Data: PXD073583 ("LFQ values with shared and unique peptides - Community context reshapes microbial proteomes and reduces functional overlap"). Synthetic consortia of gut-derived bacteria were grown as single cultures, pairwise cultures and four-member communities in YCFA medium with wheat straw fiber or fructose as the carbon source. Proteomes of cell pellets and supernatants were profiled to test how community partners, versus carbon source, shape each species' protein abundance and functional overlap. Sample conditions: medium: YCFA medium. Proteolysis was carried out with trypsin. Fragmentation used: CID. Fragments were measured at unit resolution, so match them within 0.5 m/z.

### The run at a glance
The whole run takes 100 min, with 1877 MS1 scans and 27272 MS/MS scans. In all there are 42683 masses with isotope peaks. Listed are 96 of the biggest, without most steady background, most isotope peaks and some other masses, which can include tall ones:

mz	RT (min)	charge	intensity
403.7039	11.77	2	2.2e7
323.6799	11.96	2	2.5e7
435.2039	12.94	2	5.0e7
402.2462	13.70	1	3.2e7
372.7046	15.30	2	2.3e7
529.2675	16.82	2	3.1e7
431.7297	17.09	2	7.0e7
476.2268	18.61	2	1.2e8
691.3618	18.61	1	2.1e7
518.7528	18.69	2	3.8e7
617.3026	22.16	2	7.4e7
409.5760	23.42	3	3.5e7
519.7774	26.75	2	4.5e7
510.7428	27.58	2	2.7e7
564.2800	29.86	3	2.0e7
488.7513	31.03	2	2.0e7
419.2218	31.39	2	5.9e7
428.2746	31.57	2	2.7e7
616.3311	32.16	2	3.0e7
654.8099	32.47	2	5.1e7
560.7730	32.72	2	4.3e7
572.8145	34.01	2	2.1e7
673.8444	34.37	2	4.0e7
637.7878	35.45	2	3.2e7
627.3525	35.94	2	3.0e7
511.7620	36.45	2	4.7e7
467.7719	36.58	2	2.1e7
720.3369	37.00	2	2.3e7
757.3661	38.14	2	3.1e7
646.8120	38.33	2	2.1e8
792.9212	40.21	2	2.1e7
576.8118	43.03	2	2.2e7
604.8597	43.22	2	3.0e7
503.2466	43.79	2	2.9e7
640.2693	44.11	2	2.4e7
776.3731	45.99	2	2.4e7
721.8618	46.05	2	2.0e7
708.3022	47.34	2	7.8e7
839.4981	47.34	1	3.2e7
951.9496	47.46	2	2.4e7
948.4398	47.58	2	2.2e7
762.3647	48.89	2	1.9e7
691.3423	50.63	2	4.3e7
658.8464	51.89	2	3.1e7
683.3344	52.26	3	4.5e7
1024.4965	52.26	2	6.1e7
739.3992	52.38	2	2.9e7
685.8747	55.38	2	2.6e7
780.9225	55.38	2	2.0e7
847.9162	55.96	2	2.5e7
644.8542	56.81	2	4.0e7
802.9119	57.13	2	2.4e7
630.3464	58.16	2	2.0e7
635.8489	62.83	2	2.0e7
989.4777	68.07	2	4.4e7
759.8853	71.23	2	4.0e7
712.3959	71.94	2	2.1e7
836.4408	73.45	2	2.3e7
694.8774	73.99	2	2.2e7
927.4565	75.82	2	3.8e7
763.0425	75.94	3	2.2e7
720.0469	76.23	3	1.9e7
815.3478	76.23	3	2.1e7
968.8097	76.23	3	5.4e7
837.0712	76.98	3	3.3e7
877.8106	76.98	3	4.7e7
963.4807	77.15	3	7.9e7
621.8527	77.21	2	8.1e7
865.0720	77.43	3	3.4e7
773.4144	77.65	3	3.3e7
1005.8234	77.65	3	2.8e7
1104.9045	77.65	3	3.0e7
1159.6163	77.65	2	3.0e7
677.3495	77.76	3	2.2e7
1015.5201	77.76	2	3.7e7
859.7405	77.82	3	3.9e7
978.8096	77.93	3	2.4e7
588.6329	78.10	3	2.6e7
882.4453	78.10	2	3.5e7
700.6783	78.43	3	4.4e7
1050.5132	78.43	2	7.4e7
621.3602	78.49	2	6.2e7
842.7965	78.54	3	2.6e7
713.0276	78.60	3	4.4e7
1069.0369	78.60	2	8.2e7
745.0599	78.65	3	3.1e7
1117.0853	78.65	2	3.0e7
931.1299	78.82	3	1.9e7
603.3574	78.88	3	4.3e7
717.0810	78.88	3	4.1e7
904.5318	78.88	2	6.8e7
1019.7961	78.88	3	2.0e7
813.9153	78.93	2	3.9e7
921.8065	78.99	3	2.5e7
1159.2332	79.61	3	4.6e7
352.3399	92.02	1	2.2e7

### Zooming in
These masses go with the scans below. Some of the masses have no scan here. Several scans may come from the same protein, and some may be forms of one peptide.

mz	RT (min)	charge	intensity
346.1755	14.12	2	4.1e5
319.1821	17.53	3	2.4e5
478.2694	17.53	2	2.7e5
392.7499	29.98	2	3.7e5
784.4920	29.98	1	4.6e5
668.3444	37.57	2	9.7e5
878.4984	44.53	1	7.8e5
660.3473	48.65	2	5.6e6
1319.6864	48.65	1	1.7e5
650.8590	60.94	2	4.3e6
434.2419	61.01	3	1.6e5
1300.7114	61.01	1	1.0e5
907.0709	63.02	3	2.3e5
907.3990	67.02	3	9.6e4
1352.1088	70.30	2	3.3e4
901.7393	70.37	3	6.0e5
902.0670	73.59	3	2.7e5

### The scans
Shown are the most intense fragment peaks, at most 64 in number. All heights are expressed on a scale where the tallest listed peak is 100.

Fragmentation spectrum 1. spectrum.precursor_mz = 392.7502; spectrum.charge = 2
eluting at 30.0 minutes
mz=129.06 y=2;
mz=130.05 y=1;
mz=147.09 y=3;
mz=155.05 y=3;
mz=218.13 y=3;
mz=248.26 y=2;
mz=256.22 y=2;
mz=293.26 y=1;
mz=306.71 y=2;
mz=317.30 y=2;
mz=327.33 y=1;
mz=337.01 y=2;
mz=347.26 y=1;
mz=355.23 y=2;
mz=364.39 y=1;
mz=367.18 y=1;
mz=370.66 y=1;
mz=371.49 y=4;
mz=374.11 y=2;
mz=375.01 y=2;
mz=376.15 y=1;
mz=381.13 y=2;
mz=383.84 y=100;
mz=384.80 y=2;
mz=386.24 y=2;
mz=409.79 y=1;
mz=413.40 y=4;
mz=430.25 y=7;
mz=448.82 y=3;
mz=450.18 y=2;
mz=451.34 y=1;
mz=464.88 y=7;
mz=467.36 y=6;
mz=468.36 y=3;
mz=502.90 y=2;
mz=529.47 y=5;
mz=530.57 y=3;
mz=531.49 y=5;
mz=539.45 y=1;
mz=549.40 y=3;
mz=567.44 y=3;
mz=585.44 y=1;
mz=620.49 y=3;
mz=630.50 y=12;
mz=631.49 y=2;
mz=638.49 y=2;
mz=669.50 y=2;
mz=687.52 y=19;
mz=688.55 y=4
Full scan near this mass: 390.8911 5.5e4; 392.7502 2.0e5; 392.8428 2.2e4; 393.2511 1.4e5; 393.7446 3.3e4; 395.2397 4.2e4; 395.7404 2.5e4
Candidates:
1. PGTVLVAK, 0.99
From: Phosphoenolpyruvate-protein phosphotransferase (SAMN02745229_00590, A0A1M5TQV7, Butyrivibrio fibrisolvens)
Identified fragments: 383.84 = precursor-H2O++; 687.52 = y7; 630.50 = y6; 529.47 = y5; 413.40 = y4-NH3; 688.55 = y7 isotope; 567.44 = b6; 147.09 = y1; 218.13 = y2; 468.36 = b5; 549.40 = b6-H2O; 620.49 = b7-H2O; 638.49 = b7; 669.50 = y7-H2O; 355.23 = b4; 631.49 = y6 isotope; 317.30 = y3

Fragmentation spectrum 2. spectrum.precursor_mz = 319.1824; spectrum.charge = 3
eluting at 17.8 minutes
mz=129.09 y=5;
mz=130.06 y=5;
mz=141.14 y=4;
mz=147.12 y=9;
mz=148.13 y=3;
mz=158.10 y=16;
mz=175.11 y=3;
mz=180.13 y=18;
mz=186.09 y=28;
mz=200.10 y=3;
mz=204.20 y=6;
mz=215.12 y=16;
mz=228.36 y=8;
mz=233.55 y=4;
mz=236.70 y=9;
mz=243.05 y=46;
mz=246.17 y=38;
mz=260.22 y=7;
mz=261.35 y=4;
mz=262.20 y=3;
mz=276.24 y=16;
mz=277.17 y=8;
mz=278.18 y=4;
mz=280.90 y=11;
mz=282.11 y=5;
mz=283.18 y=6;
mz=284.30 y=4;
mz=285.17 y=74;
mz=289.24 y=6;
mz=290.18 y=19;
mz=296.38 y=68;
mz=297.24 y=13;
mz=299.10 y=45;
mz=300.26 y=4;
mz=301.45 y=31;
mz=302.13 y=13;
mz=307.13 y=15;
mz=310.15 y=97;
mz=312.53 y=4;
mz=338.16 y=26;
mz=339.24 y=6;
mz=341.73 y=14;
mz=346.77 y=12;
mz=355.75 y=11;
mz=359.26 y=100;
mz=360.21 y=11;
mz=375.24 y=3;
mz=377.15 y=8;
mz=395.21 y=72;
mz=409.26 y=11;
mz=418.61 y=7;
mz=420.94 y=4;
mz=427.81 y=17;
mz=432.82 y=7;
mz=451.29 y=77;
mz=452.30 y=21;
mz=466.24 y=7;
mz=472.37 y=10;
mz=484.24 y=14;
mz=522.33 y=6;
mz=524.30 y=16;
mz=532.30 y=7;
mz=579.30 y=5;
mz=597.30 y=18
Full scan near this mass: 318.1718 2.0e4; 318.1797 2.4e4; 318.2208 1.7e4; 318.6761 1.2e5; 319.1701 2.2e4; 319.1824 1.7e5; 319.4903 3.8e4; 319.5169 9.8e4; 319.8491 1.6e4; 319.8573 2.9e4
Candidates:
1. TSHSAILAR, 0.98
From: Phosphoenolpyruvate-protein phosphotransferase (SAMN02745229_00590, A0A1M5TQV7, Butyrivibrio fibrisolvens)
Identified fragments: 359.26 = y3; 243.05 = b5++; 299.10 = b6++; 246.17 = y2; 290.18 = b6-H2O++; 597.30 = b6; 180.13 = y3++; 427.81 = y8++; 158.10 = y1-NH3; 484.24 = b5; 346.77 = b7-H2O++; 360.21 = y3 isotope; 355.75 = b7++; 472.37 = y4; 236.70 = y4++; 175.11 = y1

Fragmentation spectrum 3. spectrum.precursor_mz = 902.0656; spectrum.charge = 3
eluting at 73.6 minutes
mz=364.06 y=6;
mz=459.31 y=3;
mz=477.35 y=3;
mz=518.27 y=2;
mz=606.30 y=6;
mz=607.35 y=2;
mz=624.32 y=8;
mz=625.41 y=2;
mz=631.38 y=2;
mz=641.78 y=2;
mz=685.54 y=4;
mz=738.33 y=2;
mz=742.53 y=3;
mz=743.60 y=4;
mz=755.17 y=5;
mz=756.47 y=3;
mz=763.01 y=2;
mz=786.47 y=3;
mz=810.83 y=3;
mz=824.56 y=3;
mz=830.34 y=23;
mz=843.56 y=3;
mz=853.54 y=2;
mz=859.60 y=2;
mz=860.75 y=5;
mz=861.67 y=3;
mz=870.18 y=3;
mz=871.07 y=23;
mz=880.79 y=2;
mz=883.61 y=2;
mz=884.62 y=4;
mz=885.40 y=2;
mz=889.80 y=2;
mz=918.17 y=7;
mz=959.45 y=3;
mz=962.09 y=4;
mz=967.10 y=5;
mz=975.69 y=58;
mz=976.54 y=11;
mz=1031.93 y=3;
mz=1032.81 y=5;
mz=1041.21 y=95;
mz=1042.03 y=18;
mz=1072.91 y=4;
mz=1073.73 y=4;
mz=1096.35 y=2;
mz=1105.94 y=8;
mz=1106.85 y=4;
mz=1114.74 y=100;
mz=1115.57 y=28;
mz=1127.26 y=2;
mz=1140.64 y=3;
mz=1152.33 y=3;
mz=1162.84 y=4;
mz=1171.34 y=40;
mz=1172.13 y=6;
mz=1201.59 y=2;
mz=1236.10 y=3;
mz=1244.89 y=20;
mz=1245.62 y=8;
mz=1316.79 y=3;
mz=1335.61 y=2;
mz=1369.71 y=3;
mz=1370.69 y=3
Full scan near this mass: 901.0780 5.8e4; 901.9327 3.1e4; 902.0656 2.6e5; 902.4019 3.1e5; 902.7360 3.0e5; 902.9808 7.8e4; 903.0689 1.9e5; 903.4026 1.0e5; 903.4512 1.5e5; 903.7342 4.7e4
Candidates:
1. SEFLFMN[Deamidated]NTHLPNEDEQFEAYK, 0.30
2. SEFLFMNNTHLPNEDEQ[Deamidated]FEAYK, 0.25
3. SEFLFMNNTHLPN[Deamidated]EDEQFEAYK, 0.15
4. SEFLFMNN[Deamidated]THLPNEDEQFEAYK, 0.10
The fragments leave the site open.
From: Phosphoenolpyruvate-protein phosphotransferase (SAMN02745229_00590, A0A1M5TQV7, Butyrivibrio fibrisolvens)
Identified fragments (best match): 1114.74 = y18++; 1041.21 = y17++; 975.69 = y16++; 1171.34 = y19++; 830.34 = y20+++ or b14-NH3++; 1244.89 = y20++; 624.32 = b5; 1105.94 = y18-NH3++ or y18-H2O++; 364.06 = b3; 755.17 = b6; 1369.71 = y11; 477.35 = b4; 1370.69 = y11 isotope; 870.18 = b7; 625.41 = b5 isotope; 1335.61 = b11

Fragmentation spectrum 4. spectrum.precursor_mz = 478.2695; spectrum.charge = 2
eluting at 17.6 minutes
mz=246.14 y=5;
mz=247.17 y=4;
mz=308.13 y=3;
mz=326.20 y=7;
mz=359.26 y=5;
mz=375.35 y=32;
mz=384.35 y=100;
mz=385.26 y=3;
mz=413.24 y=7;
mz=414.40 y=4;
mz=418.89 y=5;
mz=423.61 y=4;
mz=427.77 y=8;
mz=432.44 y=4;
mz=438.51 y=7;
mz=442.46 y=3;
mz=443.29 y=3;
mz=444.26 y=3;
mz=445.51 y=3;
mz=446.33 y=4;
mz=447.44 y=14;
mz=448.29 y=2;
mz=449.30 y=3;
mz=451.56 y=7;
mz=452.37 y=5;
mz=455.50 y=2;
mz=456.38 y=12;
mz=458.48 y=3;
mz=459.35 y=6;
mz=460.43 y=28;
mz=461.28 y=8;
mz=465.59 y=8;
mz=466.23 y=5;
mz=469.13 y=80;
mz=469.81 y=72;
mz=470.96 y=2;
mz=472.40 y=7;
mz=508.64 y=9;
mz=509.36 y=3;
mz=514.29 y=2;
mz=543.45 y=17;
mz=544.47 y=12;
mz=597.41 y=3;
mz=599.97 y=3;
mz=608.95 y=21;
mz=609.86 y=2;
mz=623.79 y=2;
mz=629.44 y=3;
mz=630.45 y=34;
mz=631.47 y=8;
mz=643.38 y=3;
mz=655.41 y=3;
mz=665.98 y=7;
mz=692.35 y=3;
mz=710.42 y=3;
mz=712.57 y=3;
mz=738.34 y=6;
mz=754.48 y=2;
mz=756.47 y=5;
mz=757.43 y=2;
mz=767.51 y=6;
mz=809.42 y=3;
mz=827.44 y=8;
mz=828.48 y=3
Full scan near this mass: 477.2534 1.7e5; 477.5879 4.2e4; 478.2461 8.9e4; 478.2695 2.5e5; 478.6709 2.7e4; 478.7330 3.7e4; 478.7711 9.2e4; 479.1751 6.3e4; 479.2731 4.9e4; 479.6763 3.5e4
Same neutral mass as scan 2, at another charge and at about the same time. Recurring here: scan 2's b6, y2, y3 and y4.
Candidates:
1. TSHSAILAR, 0.99
From: Phosphoenolpyruvate-protein phosphotransferase (SAMN02745229_00590, A0A1M5TQV7, Butyrivibrio fibrisolvens)
Identified fragments: 384.35 = y7++; 469.13 = precursor-H2O++; 630.45 = y6; 375.35 = y7-H2O++; 543.45 = y5; 631.47 = y6 isotope; 326.20 = b3; 472.40 = y4; 413.24 = b4; 767.51 = y7; 359.26 = y3; 246.14 = y2; 466.23 = b5-H2O; 308.13 = b3-H2O; 692.35 = b7-H2O; 710.42 = b7; 597.41 = b6

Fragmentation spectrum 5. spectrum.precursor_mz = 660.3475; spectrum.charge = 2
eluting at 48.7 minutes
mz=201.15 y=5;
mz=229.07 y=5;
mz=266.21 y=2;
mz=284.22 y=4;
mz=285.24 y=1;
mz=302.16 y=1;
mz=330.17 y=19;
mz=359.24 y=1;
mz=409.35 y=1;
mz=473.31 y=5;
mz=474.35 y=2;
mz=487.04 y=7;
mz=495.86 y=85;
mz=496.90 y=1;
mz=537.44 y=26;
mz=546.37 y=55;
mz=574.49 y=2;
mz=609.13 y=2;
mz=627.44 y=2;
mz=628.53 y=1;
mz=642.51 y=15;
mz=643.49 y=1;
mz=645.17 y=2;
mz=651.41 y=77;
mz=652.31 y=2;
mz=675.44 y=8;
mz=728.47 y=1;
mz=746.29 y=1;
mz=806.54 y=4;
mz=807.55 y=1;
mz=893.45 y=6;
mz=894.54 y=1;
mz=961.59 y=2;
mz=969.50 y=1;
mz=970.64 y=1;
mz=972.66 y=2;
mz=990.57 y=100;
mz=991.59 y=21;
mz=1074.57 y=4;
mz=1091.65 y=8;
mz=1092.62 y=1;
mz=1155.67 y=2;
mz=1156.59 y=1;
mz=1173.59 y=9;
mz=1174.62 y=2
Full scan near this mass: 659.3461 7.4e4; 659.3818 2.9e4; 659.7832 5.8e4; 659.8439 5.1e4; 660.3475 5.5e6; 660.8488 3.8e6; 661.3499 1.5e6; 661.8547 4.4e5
Candidates:
1. DLTPSMTSQIVK, 0.99
From: Phosphoenolpyruvate-protein phosphotransferase (SAMN02745229_00590, A0A1M5TQV7, Butyrivibrio fibrisolvens)
Identified fragments: 990.57 = y9; 495.86 = y9++; 651.41 = precursor-H2O++; 546.37 = y10++; 537.44 = y10-H2O++; 991.59 = y9 isotope; 330.17 = b3; 1173.59 = b11; 675.44 = y6; 1091.65 = y10; 893.45 = y8; 229.07 = b2; 201.15 = a2; 806.54 = y7; 972.66 = y9-H2O; 627.44 = b6-H2O; 1174.62 = b11 isotope; 894.54 = y8 isotope; 359.24 = y3; 1092.62 = y10 isotope; 807.55 = y7 isotope; 628.53 = b6-H2O isotope

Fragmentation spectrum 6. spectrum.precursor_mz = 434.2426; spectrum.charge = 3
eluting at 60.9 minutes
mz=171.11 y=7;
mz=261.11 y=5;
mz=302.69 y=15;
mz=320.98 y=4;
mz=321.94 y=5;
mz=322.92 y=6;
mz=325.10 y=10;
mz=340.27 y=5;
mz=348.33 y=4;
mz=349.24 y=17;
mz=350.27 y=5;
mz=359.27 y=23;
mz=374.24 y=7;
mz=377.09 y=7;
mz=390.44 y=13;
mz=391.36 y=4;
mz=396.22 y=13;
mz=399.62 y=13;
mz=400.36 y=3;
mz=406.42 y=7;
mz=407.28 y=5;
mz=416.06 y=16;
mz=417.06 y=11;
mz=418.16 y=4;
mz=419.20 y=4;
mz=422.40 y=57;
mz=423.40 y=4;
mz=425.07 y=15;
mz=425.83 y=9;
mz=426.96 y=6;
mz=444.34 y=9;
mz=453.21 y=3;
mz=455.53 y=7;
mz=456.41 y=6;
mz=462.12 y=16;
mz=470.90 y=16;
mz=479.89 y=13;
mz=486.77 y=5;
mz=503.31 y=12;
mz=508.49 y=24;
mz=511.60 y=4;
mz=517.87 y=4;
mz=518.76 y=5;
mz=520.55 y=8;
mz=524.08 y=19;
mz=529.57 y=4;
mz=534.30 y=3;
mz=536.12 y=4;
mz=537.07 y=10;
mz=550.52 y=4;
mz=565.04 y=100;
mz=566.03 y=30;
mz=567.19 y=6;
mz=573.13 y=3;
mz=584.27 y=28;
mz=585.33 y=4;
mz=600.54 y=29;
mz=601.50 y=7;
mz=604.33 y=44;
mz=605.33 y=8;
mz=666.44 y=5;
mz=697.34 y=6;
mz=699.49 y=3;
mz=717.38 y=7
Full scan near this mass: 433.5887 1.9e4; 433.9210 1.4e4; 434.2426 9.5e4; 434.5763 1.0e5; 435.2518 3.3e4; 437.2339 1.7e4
Candidates:
1. ENVAGIITEIGGK, 0.99
From: Phosphoenolpyruvate-protein phosphotransferase (SAMN02745229_00590, A0A1M5TQV7, Butyrivibrio fibrisolvens)
Identified fragments: 604.33 = y6; 584.27 = b6; 359.27 = y7++; 349.24 = b7++; 416.06 = y8++; 302.69 = y6++; 399.62 = b8++; 396.22 = b4-H2O; 479.89 = y10++; 503.31 = y5; 325.10 = b3-H2O; 444.34 = y9++; 605.33 = y6 isotope; 717.38 = y7; 374.24 = y4; 697.34 = b7; 261.11 = y3; 585.33 = b6 isotope; 453.21 = b5-H2O

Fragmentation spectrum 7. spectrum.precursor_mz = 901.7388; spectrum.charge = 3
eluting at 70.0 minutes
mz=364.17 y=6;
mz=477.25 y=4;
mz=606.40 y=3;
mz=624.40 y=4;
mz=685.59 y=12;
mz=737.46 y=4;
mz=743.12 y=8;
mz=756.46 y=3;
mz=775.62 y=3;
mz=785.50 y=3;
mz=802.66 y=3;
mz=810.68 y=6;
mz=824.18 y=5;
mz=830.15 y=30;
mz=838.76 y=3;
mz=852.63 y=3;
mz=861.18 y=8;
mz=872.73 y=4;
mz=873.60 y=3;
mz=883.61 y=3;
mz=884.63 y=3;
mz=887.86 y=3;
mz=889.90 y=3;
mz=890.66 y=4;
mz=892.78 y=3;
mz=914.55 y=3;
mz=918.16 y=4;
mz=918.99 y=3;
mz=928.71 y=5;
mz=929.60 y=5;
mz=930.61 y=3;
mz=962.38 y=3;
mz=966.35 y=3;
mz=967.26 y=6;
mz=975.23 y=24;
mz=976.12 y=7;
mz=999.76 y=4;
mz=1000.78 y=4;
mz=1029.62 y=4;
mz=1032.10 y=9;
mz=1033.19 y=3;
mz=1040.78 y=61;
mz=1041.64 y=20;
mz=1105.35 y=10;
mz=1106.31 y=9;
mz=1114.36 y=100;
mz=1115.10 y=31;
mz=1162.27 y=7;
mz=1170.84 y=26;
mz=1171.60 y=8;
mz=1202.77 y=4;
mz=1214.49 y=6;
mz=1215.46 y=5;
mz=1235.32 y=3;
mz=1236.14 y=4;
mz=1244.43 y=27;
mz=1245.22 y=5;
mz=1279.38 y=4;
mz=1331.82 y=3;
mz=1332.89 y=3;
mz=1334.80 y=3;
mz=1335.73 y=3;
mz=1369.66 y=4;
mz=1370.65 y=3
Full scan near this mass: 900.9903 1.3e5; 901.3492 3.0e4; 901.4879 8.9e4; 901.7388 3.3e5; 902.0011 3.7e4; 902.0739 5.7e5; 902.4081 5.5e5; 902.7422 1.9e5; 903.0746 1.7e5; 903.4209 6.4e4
Candidates:
1. SEFLFMNNTHLPNEDEQFEAYK, 0.99
From: Phosphoenolpyruvate-protein phosphotransferase (SAMN02745229_00590, A0A1M5TQV7, Butyrivibrio fibrisolvens)
Identified fragments: 1114.36 = y18++; 1040.78 = y17++; 830.15 = y20+++; 1244.43 = y20++; 1170.84 = y19++; 975.23 = y16++; 685.59 = y11++; 1105.35 = y18-H2O++ or y18-NH3++; 743.12 = y18+++; 624.40 = b5; 918.16 = y15++; 1029.62 = y8; 1369.66 = y11; 477.25 = b4; 1334.80 = b11; 1370.65 = y11 isotope; 785.50 = y6; 1335.73 = b11 isotope; 914.55 = y7

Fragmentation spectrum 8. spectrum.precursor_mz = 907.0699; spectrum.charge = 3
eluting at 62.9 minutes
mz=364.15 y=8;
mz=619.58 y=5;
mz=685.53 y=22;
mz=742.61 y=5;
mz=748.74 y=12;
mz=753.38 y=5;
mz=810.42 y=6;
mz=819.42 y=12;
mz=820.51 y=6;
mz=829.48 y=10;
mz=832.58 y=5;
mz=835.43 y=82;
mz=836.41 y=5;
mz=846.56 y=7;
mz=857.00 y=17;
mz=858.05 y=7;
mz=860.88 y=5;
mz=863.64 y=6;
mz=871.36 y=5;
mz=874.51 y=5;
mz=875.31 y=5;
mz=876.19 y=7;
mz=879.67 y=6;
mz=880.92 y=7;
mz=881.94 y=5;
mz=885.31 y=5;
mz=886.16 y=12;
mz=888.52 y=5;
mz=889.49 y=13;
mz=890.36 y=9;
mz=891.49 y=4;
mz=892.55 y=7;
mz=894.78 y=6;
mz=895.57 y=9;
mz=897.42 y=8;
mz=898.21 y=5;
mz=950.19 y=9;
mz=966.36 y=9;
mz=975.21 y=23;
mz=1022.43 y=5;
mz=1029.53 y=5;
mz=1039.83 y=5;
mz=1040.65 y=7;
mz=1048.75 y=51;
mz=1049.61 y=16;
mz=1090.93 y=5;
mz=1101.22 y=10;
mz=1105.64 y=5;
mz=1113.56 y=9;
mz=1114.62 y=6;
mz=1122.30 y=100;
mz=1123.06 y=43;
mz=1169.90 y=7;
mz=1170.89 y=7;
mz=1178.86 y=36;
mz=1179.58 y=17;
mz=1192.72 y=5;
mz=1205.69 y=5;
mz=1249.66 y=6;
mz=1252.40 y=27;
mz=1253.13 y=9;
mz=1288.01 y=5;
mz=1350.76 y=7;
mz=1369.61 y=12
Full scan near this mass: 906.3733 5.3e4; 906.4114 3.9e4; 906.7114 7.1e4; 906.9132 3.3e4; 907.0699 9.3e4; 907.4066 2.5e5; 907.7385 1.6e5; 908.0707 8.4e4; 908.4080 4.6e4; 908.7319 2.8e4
Against scan 7, this peptide measures about 15.99 Da heavier. Shared peaks include scan 7's y8, y11, y11++ and y16++. Moved by the same mass, divided by the ion's charge: that scan's b11 to 1350.76, y17++ to 1048.75, y18++ to 1122.30, y18+++ to 748.74, y19++ to 1178.86.
Candidates:
1. SEFLFM[Oxidation]NNTHLPNEDEQFEAYK, 0.99
From: Phosphoenolpyruvate-protein phosphotransferase (SAMN02745229_00590, A0A1M5TQV7, Butyrivibrio fibrisolvens)
Identified fragments: 1122.30 = y18++; 835.43 = y20+++; 1048.75 = y17++; 1178.86 = y19++; 1252.40 = y20++; 975.21 = y16++; 685.53 = y11++; 748.74 = y18+++; 1369.61 = y11; 364.15 = b3; 897.42 = y7-NH3; 1350.76 = b11; 810.42 = y13++; 1105.64 = b18++; 1205.69 = b20++; 1029.53 = y8; 860.88 = y14++; 885.31 = b7; 753.38 = b6-H2O

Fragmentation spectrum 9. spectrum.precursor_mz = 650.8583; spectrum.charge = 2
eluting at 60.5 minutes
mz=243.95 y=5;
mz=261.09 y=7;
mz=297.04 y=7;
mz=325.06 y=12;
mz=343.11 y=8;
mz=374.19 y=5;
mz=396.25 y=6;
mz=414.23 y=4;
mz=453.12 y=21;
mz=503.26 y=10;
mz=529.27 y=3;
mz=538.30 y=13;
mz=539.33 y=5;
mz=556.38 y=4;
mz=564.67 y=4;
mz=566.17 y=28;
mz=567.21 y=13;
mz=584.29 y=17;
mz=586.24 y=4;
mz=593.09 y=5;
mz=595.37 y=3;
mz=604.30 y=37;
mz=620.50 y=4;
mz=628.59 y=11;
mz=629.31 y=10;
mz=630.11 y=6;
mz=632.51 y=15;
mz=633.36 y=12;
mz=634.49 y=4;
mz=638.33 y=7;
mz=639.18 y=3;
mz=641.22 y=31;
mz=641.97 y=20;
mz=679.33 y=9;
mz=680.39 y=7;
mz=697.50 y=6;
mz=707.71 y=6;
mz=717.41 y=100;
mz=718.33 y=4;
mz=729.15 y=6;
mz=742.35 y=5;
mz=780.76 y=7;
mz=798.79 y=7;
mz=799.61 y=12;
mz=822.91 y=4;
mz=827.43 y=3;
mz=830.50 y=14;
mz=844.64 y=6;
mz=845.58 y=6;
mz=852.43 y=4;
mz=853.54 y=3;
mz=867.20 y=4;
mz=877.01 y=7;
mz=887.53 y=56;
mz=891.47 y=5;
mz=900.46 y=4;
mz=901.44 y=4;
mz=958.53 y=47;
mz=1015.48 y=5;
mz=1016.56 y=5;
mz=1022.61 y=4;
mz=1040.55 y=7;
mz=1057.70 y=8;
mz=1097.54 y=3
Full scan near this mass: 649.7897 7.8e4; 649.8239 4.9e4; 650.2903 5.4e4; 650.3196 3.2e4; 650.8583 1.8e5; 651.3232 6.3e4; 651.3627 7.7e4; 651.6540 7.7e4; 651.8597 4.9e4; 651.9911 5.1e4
The same neutral mass as scan 6, at another charge and at about the same time. Shared peaks include scan 6's b6, b7, y3, y4, y5, y6 and y7.
Candidates:
1. ENVAGIITEIGGK, 0.99
From: Phosphoenolpyruvate-protein phosphotransferase (SAMN02745229_00590, A0A1M5TQV7, Butyrivibrio fibrisolvens)
Identified fragments: 717.41 = y7; 887.53 = y9; 958.53 = y10; 604.30 = y6; 453.12 = b5-H2O; 584.29 = b6; 830.50 = y8; 325.06 = b3-H2O; 503.26 = y5; 679.33 = b7-H2O; 343.11 = b3; 1057.70 = y11; 261.09 = y3; 697.50 = b7; 396.25 = b4-H2O; 374.19 = y4; 1022.61 = b10-H2O; 414.23 = b4; 718.33 = y7 isotope; 529.27 = y11++; 1097.54 = b11

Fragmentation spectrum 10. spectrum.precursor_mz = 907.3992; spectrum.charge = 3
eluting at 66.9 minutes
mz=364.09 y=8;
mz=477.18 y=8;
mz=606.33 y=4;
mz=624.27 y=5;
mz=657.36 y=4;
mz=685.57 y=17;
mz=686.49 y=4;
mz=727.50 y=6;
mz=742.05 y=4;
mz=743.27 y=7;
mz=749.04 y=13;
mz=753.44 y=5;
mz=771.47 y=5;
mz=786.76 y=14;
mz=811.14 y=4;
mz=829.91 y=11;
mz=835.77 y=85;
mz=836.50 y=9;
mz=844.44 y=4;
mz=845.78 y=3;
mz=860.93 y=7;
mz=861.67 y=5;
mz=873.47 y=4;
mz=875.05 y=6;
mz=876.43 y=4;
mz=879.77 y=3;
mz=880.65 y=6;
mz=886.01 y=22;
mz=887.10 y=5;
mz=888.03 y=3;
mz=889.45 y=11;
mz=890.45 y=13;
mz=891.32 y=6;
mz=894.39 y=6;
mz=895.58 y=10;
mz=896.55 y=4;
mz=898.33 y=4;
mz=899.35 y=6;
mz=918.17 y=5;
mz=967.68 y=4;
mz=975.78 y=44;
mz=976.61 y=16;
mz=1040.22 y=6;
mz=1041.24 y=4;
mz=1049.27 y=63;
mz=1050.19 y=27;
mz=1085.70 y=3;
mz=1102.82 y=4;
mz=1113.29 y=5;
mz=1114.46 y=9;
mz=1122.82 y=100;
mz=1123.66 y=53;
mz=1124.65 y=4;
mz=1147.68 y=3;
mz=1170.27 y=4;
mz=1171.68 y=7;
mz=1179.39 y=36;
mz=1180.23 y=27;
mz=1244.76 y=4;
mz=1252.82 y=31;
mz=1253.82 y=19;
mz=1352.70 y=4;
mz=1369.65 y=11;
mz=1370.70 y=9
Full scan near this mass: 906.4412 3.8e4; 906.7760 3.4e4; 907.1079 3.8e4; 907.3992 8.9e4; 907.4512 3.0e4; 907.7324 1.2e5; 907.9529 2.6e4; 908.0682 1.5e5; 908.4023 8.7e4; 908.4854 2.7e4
Relative to scan 8, this peptide measures about 0.99 Da heavier. The peaks in common include scan 8's b3, y11++, y18+++, y20++ and y20+++.
Candidates:
1. SEFLFM[Oxidation]NNTHLPNEDEQ[Deamidated]FEAYK, 0.60
2. SEFLFM[Oxidation]N[Deamidated]NTHLPNEDEQFEAYK, 0.15
3. SEFLFM[Oxidation]NN[Deamidated]THLPNEDEQFEAYK, 0.10
4. SEFLFM[Oxidation]NNTHLPN[Deamidated]EDEQFEAYK, 0.05
The fragments leave the site open.
From: Phosphoenolpyruvate-protein phosphotransferase (SAMN02745229_00590, A0A1M5TQV7, Butyrivibrio fibrisolvens)
Identified fragments (best match): 1122.82 = y18++; 835.77 = y20+++; 1049.27 = y17++; 975.78 = y16++; 1179.39 = y19++; 1252.82 = y20++; 685.57 = y11++; 786.76 = y19+++; 749.04 = y18+++; 364.09 = b3; 477.18 = b4; 861.67 = y14++; 771.47 = b6; 624.27 = b5; 753.44 = b6-H2O; 811.14 = y13++; 606.33 = b5-H2O; 657.36 = y5

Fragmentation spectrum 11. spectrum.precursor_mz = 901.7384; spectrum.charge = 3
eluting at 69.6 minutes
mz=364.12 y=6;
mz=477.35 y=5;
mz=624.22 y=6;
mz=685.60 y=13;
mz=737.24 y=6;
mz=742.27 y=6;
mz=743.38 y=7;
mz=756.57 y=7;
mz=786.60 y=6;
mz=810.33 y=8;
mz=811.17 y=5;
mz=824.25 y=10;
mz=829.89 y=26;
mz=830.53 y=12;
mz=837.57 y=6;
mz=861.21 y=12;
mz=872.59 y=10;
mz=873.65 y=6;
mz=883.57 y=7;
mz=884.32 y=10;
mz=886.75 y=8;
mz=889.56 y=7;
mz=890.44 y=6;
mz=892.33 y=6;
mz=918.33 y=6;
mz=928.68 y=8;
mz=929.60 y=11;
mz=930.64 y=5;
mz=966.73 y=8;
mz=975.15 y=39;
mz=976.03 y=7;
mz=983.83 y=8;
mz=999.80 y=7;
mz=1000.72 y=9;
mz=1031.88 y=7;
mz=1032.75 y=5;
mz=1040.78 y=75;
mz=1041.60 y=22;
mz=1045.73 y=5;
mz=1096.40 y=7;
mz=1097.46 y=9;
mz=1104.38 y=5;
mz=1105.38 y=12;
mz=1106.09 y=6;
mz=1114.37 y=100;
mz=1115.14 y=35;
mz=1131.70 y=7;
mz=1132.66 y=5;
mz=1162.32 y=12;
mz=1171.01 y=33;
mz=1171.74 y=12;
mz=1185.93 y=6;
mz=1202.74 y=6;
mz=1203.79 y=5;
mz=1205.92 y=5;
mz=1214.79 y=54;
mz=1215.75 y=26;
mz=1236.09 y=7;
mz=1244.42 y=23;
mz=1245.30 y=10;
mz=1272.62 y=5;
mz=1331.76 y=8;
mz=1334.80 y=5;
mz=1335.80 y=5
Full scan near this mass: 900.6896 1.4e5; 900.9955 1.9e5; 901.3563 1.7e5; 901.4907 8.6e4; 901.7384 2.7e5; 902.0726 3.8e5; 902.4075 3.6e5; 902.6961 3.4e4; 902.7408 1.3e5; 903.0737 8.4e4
Same precursor as scan 7 and at about the same time. The peaks in common include that scan's b11, y11++, y16++, y17++, y18++, y19++, y20++ and y20+++.
Candidates:
1. SEFLFMNNTHLPNEDEQFEAYK, 0.99
From: Phosphoenolpyruvate-protein phosphotransferase (SAMN02745229_00590, A0A1M5TQV7, Butyrivibrio fibrisolvens)
Identified fragments: 1114.37 = y18++; 1040.78 = y17++; 975.15 = y16++; 1171.01 = y19++; 829.89 = y20+++; 1244.42 = y20++; 685.60 = y11++; 1162.32 = b19++ or y19-NH3++; 861.21 = y14++; 1105.38 = y18-H2O++ or y18-NH3++; 1097.46 = b18++; 886.75 = b15-H2O++ or b15-NH3++; 810.33 = y13++; 624.22 = b5; 364.12 = b3; 1334.80 = b11; 477.35 = b4; 1272.62 = y10; 1335.80 = b11 isotope

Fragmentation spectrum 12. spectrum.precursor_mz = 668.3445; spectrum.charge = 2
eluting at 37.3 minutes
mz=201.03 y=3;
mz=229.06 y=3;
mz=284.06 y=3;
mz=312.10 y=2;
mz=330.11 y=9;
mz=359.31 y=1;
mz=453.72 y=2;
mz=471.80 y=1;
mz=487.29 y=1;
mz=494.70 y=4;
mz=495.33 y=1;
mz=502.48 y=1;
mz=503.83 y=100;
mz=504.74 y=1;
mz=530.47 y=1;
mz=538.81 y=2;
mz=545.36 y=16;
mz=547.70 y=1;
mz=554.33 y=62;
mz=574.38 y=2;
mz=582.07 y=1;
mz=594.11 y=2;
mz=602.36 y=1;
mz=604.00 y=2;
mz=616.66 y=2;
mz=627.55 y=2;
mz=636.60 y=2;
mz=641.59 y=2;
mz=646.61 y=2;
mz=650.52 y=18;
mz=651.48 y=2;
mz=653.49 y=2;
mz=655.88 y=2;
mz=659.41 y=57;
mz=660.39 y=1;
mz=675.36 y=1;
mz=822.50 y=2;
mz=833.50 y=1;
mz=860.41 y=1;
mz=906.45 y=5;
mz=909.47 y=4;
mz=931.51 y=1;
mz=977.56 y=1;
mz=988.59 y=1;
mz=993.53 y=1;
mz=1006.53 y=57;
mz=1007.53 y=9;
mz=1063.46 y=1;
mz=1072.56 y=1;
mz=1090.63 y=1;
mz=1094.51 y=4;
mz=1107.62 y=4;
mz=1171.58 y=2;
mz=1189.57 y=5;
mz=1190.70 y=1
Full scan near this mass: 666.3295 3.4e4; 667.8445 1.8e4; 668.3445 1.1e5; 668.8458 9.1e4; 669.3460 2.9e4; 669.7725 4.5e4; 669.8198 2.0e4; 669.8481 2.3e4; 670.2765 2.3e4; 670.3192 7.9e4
Relative to scan 5, this peptide measures about 15.99 Da heavier. Shared peaks include scan 5's b3 and y3. Shifted by that mass, divided by the ion's charge: scan 5's b11 to 1189.57, y7 to 822.50, y8 to 909.47, y9 to 1006.53, y9++ to 503.83.
Candidates:
1. DLTPSM[Oxidation]TSQIVK, 0.99
From: Phosphoenolpyruvate-protein phosphotransferase (SAMN02745229_00590, A0A1M5TQV7, Butyrivibrio fibrisolvens)
Identified fragments: 503.83 = y9++; 554.33 = y10++; 1006.53 = y9; 659.41 = precursor-H2O++; 545.36 = y10-H2O++; 1007.53 = y9 isotope; 330.11 = b3; 1189.57 = b11; 494.70 = y9-H2O++; 909.47 = y8; 1107.62 = y10; 201.03 = a2; 1171.58 = b11-H2O; 822.50 = y7; 574.38 = y5; 1190.70 = b11 isotope; 359.31 = y3

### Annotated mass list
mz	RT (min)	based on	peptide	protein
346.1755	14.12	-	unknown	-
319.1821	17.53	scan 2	TSHSAILAR	Phosphoenolpyruvate-protein phosphotransferase (A0A1M5TQV7)
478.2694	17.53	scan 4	TSHSAILAR	Phosphoenolpyruvate-protein phosphotransferase (A0A1M5TQV7)
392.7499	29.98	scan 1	PGTVLVAK	Phosphoenolpyruvate-protein phosphotransferase (A0A1M5TQV7)
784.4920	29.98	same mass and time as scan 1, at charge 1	PGTVLVAK	Phosphoenolpyruvate-protein phosphotransferase (A0A1M5TQV7)
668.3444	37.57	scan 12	DLTPSM[Oxidation]TSQIVK	Phosphoenolpyruvate-protein phosphotransferase (A0A1M5TQV7)
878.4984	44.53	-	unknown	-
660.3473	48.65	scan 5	DLTPSMTSQIVK	Phosphoenolpyruvate-protein phosphotransferase (A0A1M5TQV7)
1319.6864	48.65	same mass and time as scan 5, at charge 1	DLTPSMTSQIVK	Phosphoenolpyruvate-protein phosphotransferase (A0A1M5TQV7)
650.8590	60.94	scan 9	ENVAGIITEIGGK	Phosphoenolpyruvate-protein phosphotransferase (A0A1M5TQV7)
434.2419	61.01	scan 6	ENVAGIITEIGGK	Phosphoenolpyruvate-protein phosphotransferase (A0A1M5TQV7)
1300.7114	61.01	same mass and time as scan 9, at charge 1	ENVAGIITEIGGK	Phosphoenolpyruvate-protein phosphotransferase (A0A1M5TQV7)
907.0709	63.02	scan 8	SEFLFM[Oxidation]NNTHLPNEDEQFEAYK	Phosphoenolpyruvate-protein phosphotransferase (A0A1M5TQV7)
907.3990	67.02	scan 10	SEFLFM[Oxidation]NNTHLPNEDEQ[Deamidated]FEAYK (site uncertain)	Phosphoenolpyruvate-protein phosphotransferase (A0A1M5TQV7)
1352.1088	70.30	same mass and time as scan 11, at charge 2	SEFLFMNNTHLPNEDEQFEAYK	Phosphoenolpyruvate-protein phosphotransferase (A0A1M5TQV7)
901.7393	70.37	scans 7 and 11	SEFLFMNNTHLPNEDEQFEAYK	Phosphoenolpyruvate-protein phosphotransferase (A0A1M5TQV7)
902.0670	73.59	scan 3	SEFLFMN[Deamidated]NTHLPNEDEQFEAYK (site uncertain)	Phosphoenolpyruvate-protein phosphotransferase (A0A1M5TQV7)

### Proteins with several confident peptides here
- Scans 1, 2, 3, 4, 5, 6, 7, 8, 9, 10, 11 and 12: 5 peptides of Phosphoenolpyruvate-protein phosphotransferase (SAMN02745229_00590, A0A1M5TQV7, Butyrivibrio fibrisolvens). These scans cover residues 151-192 and 294-315 of its 568 residues.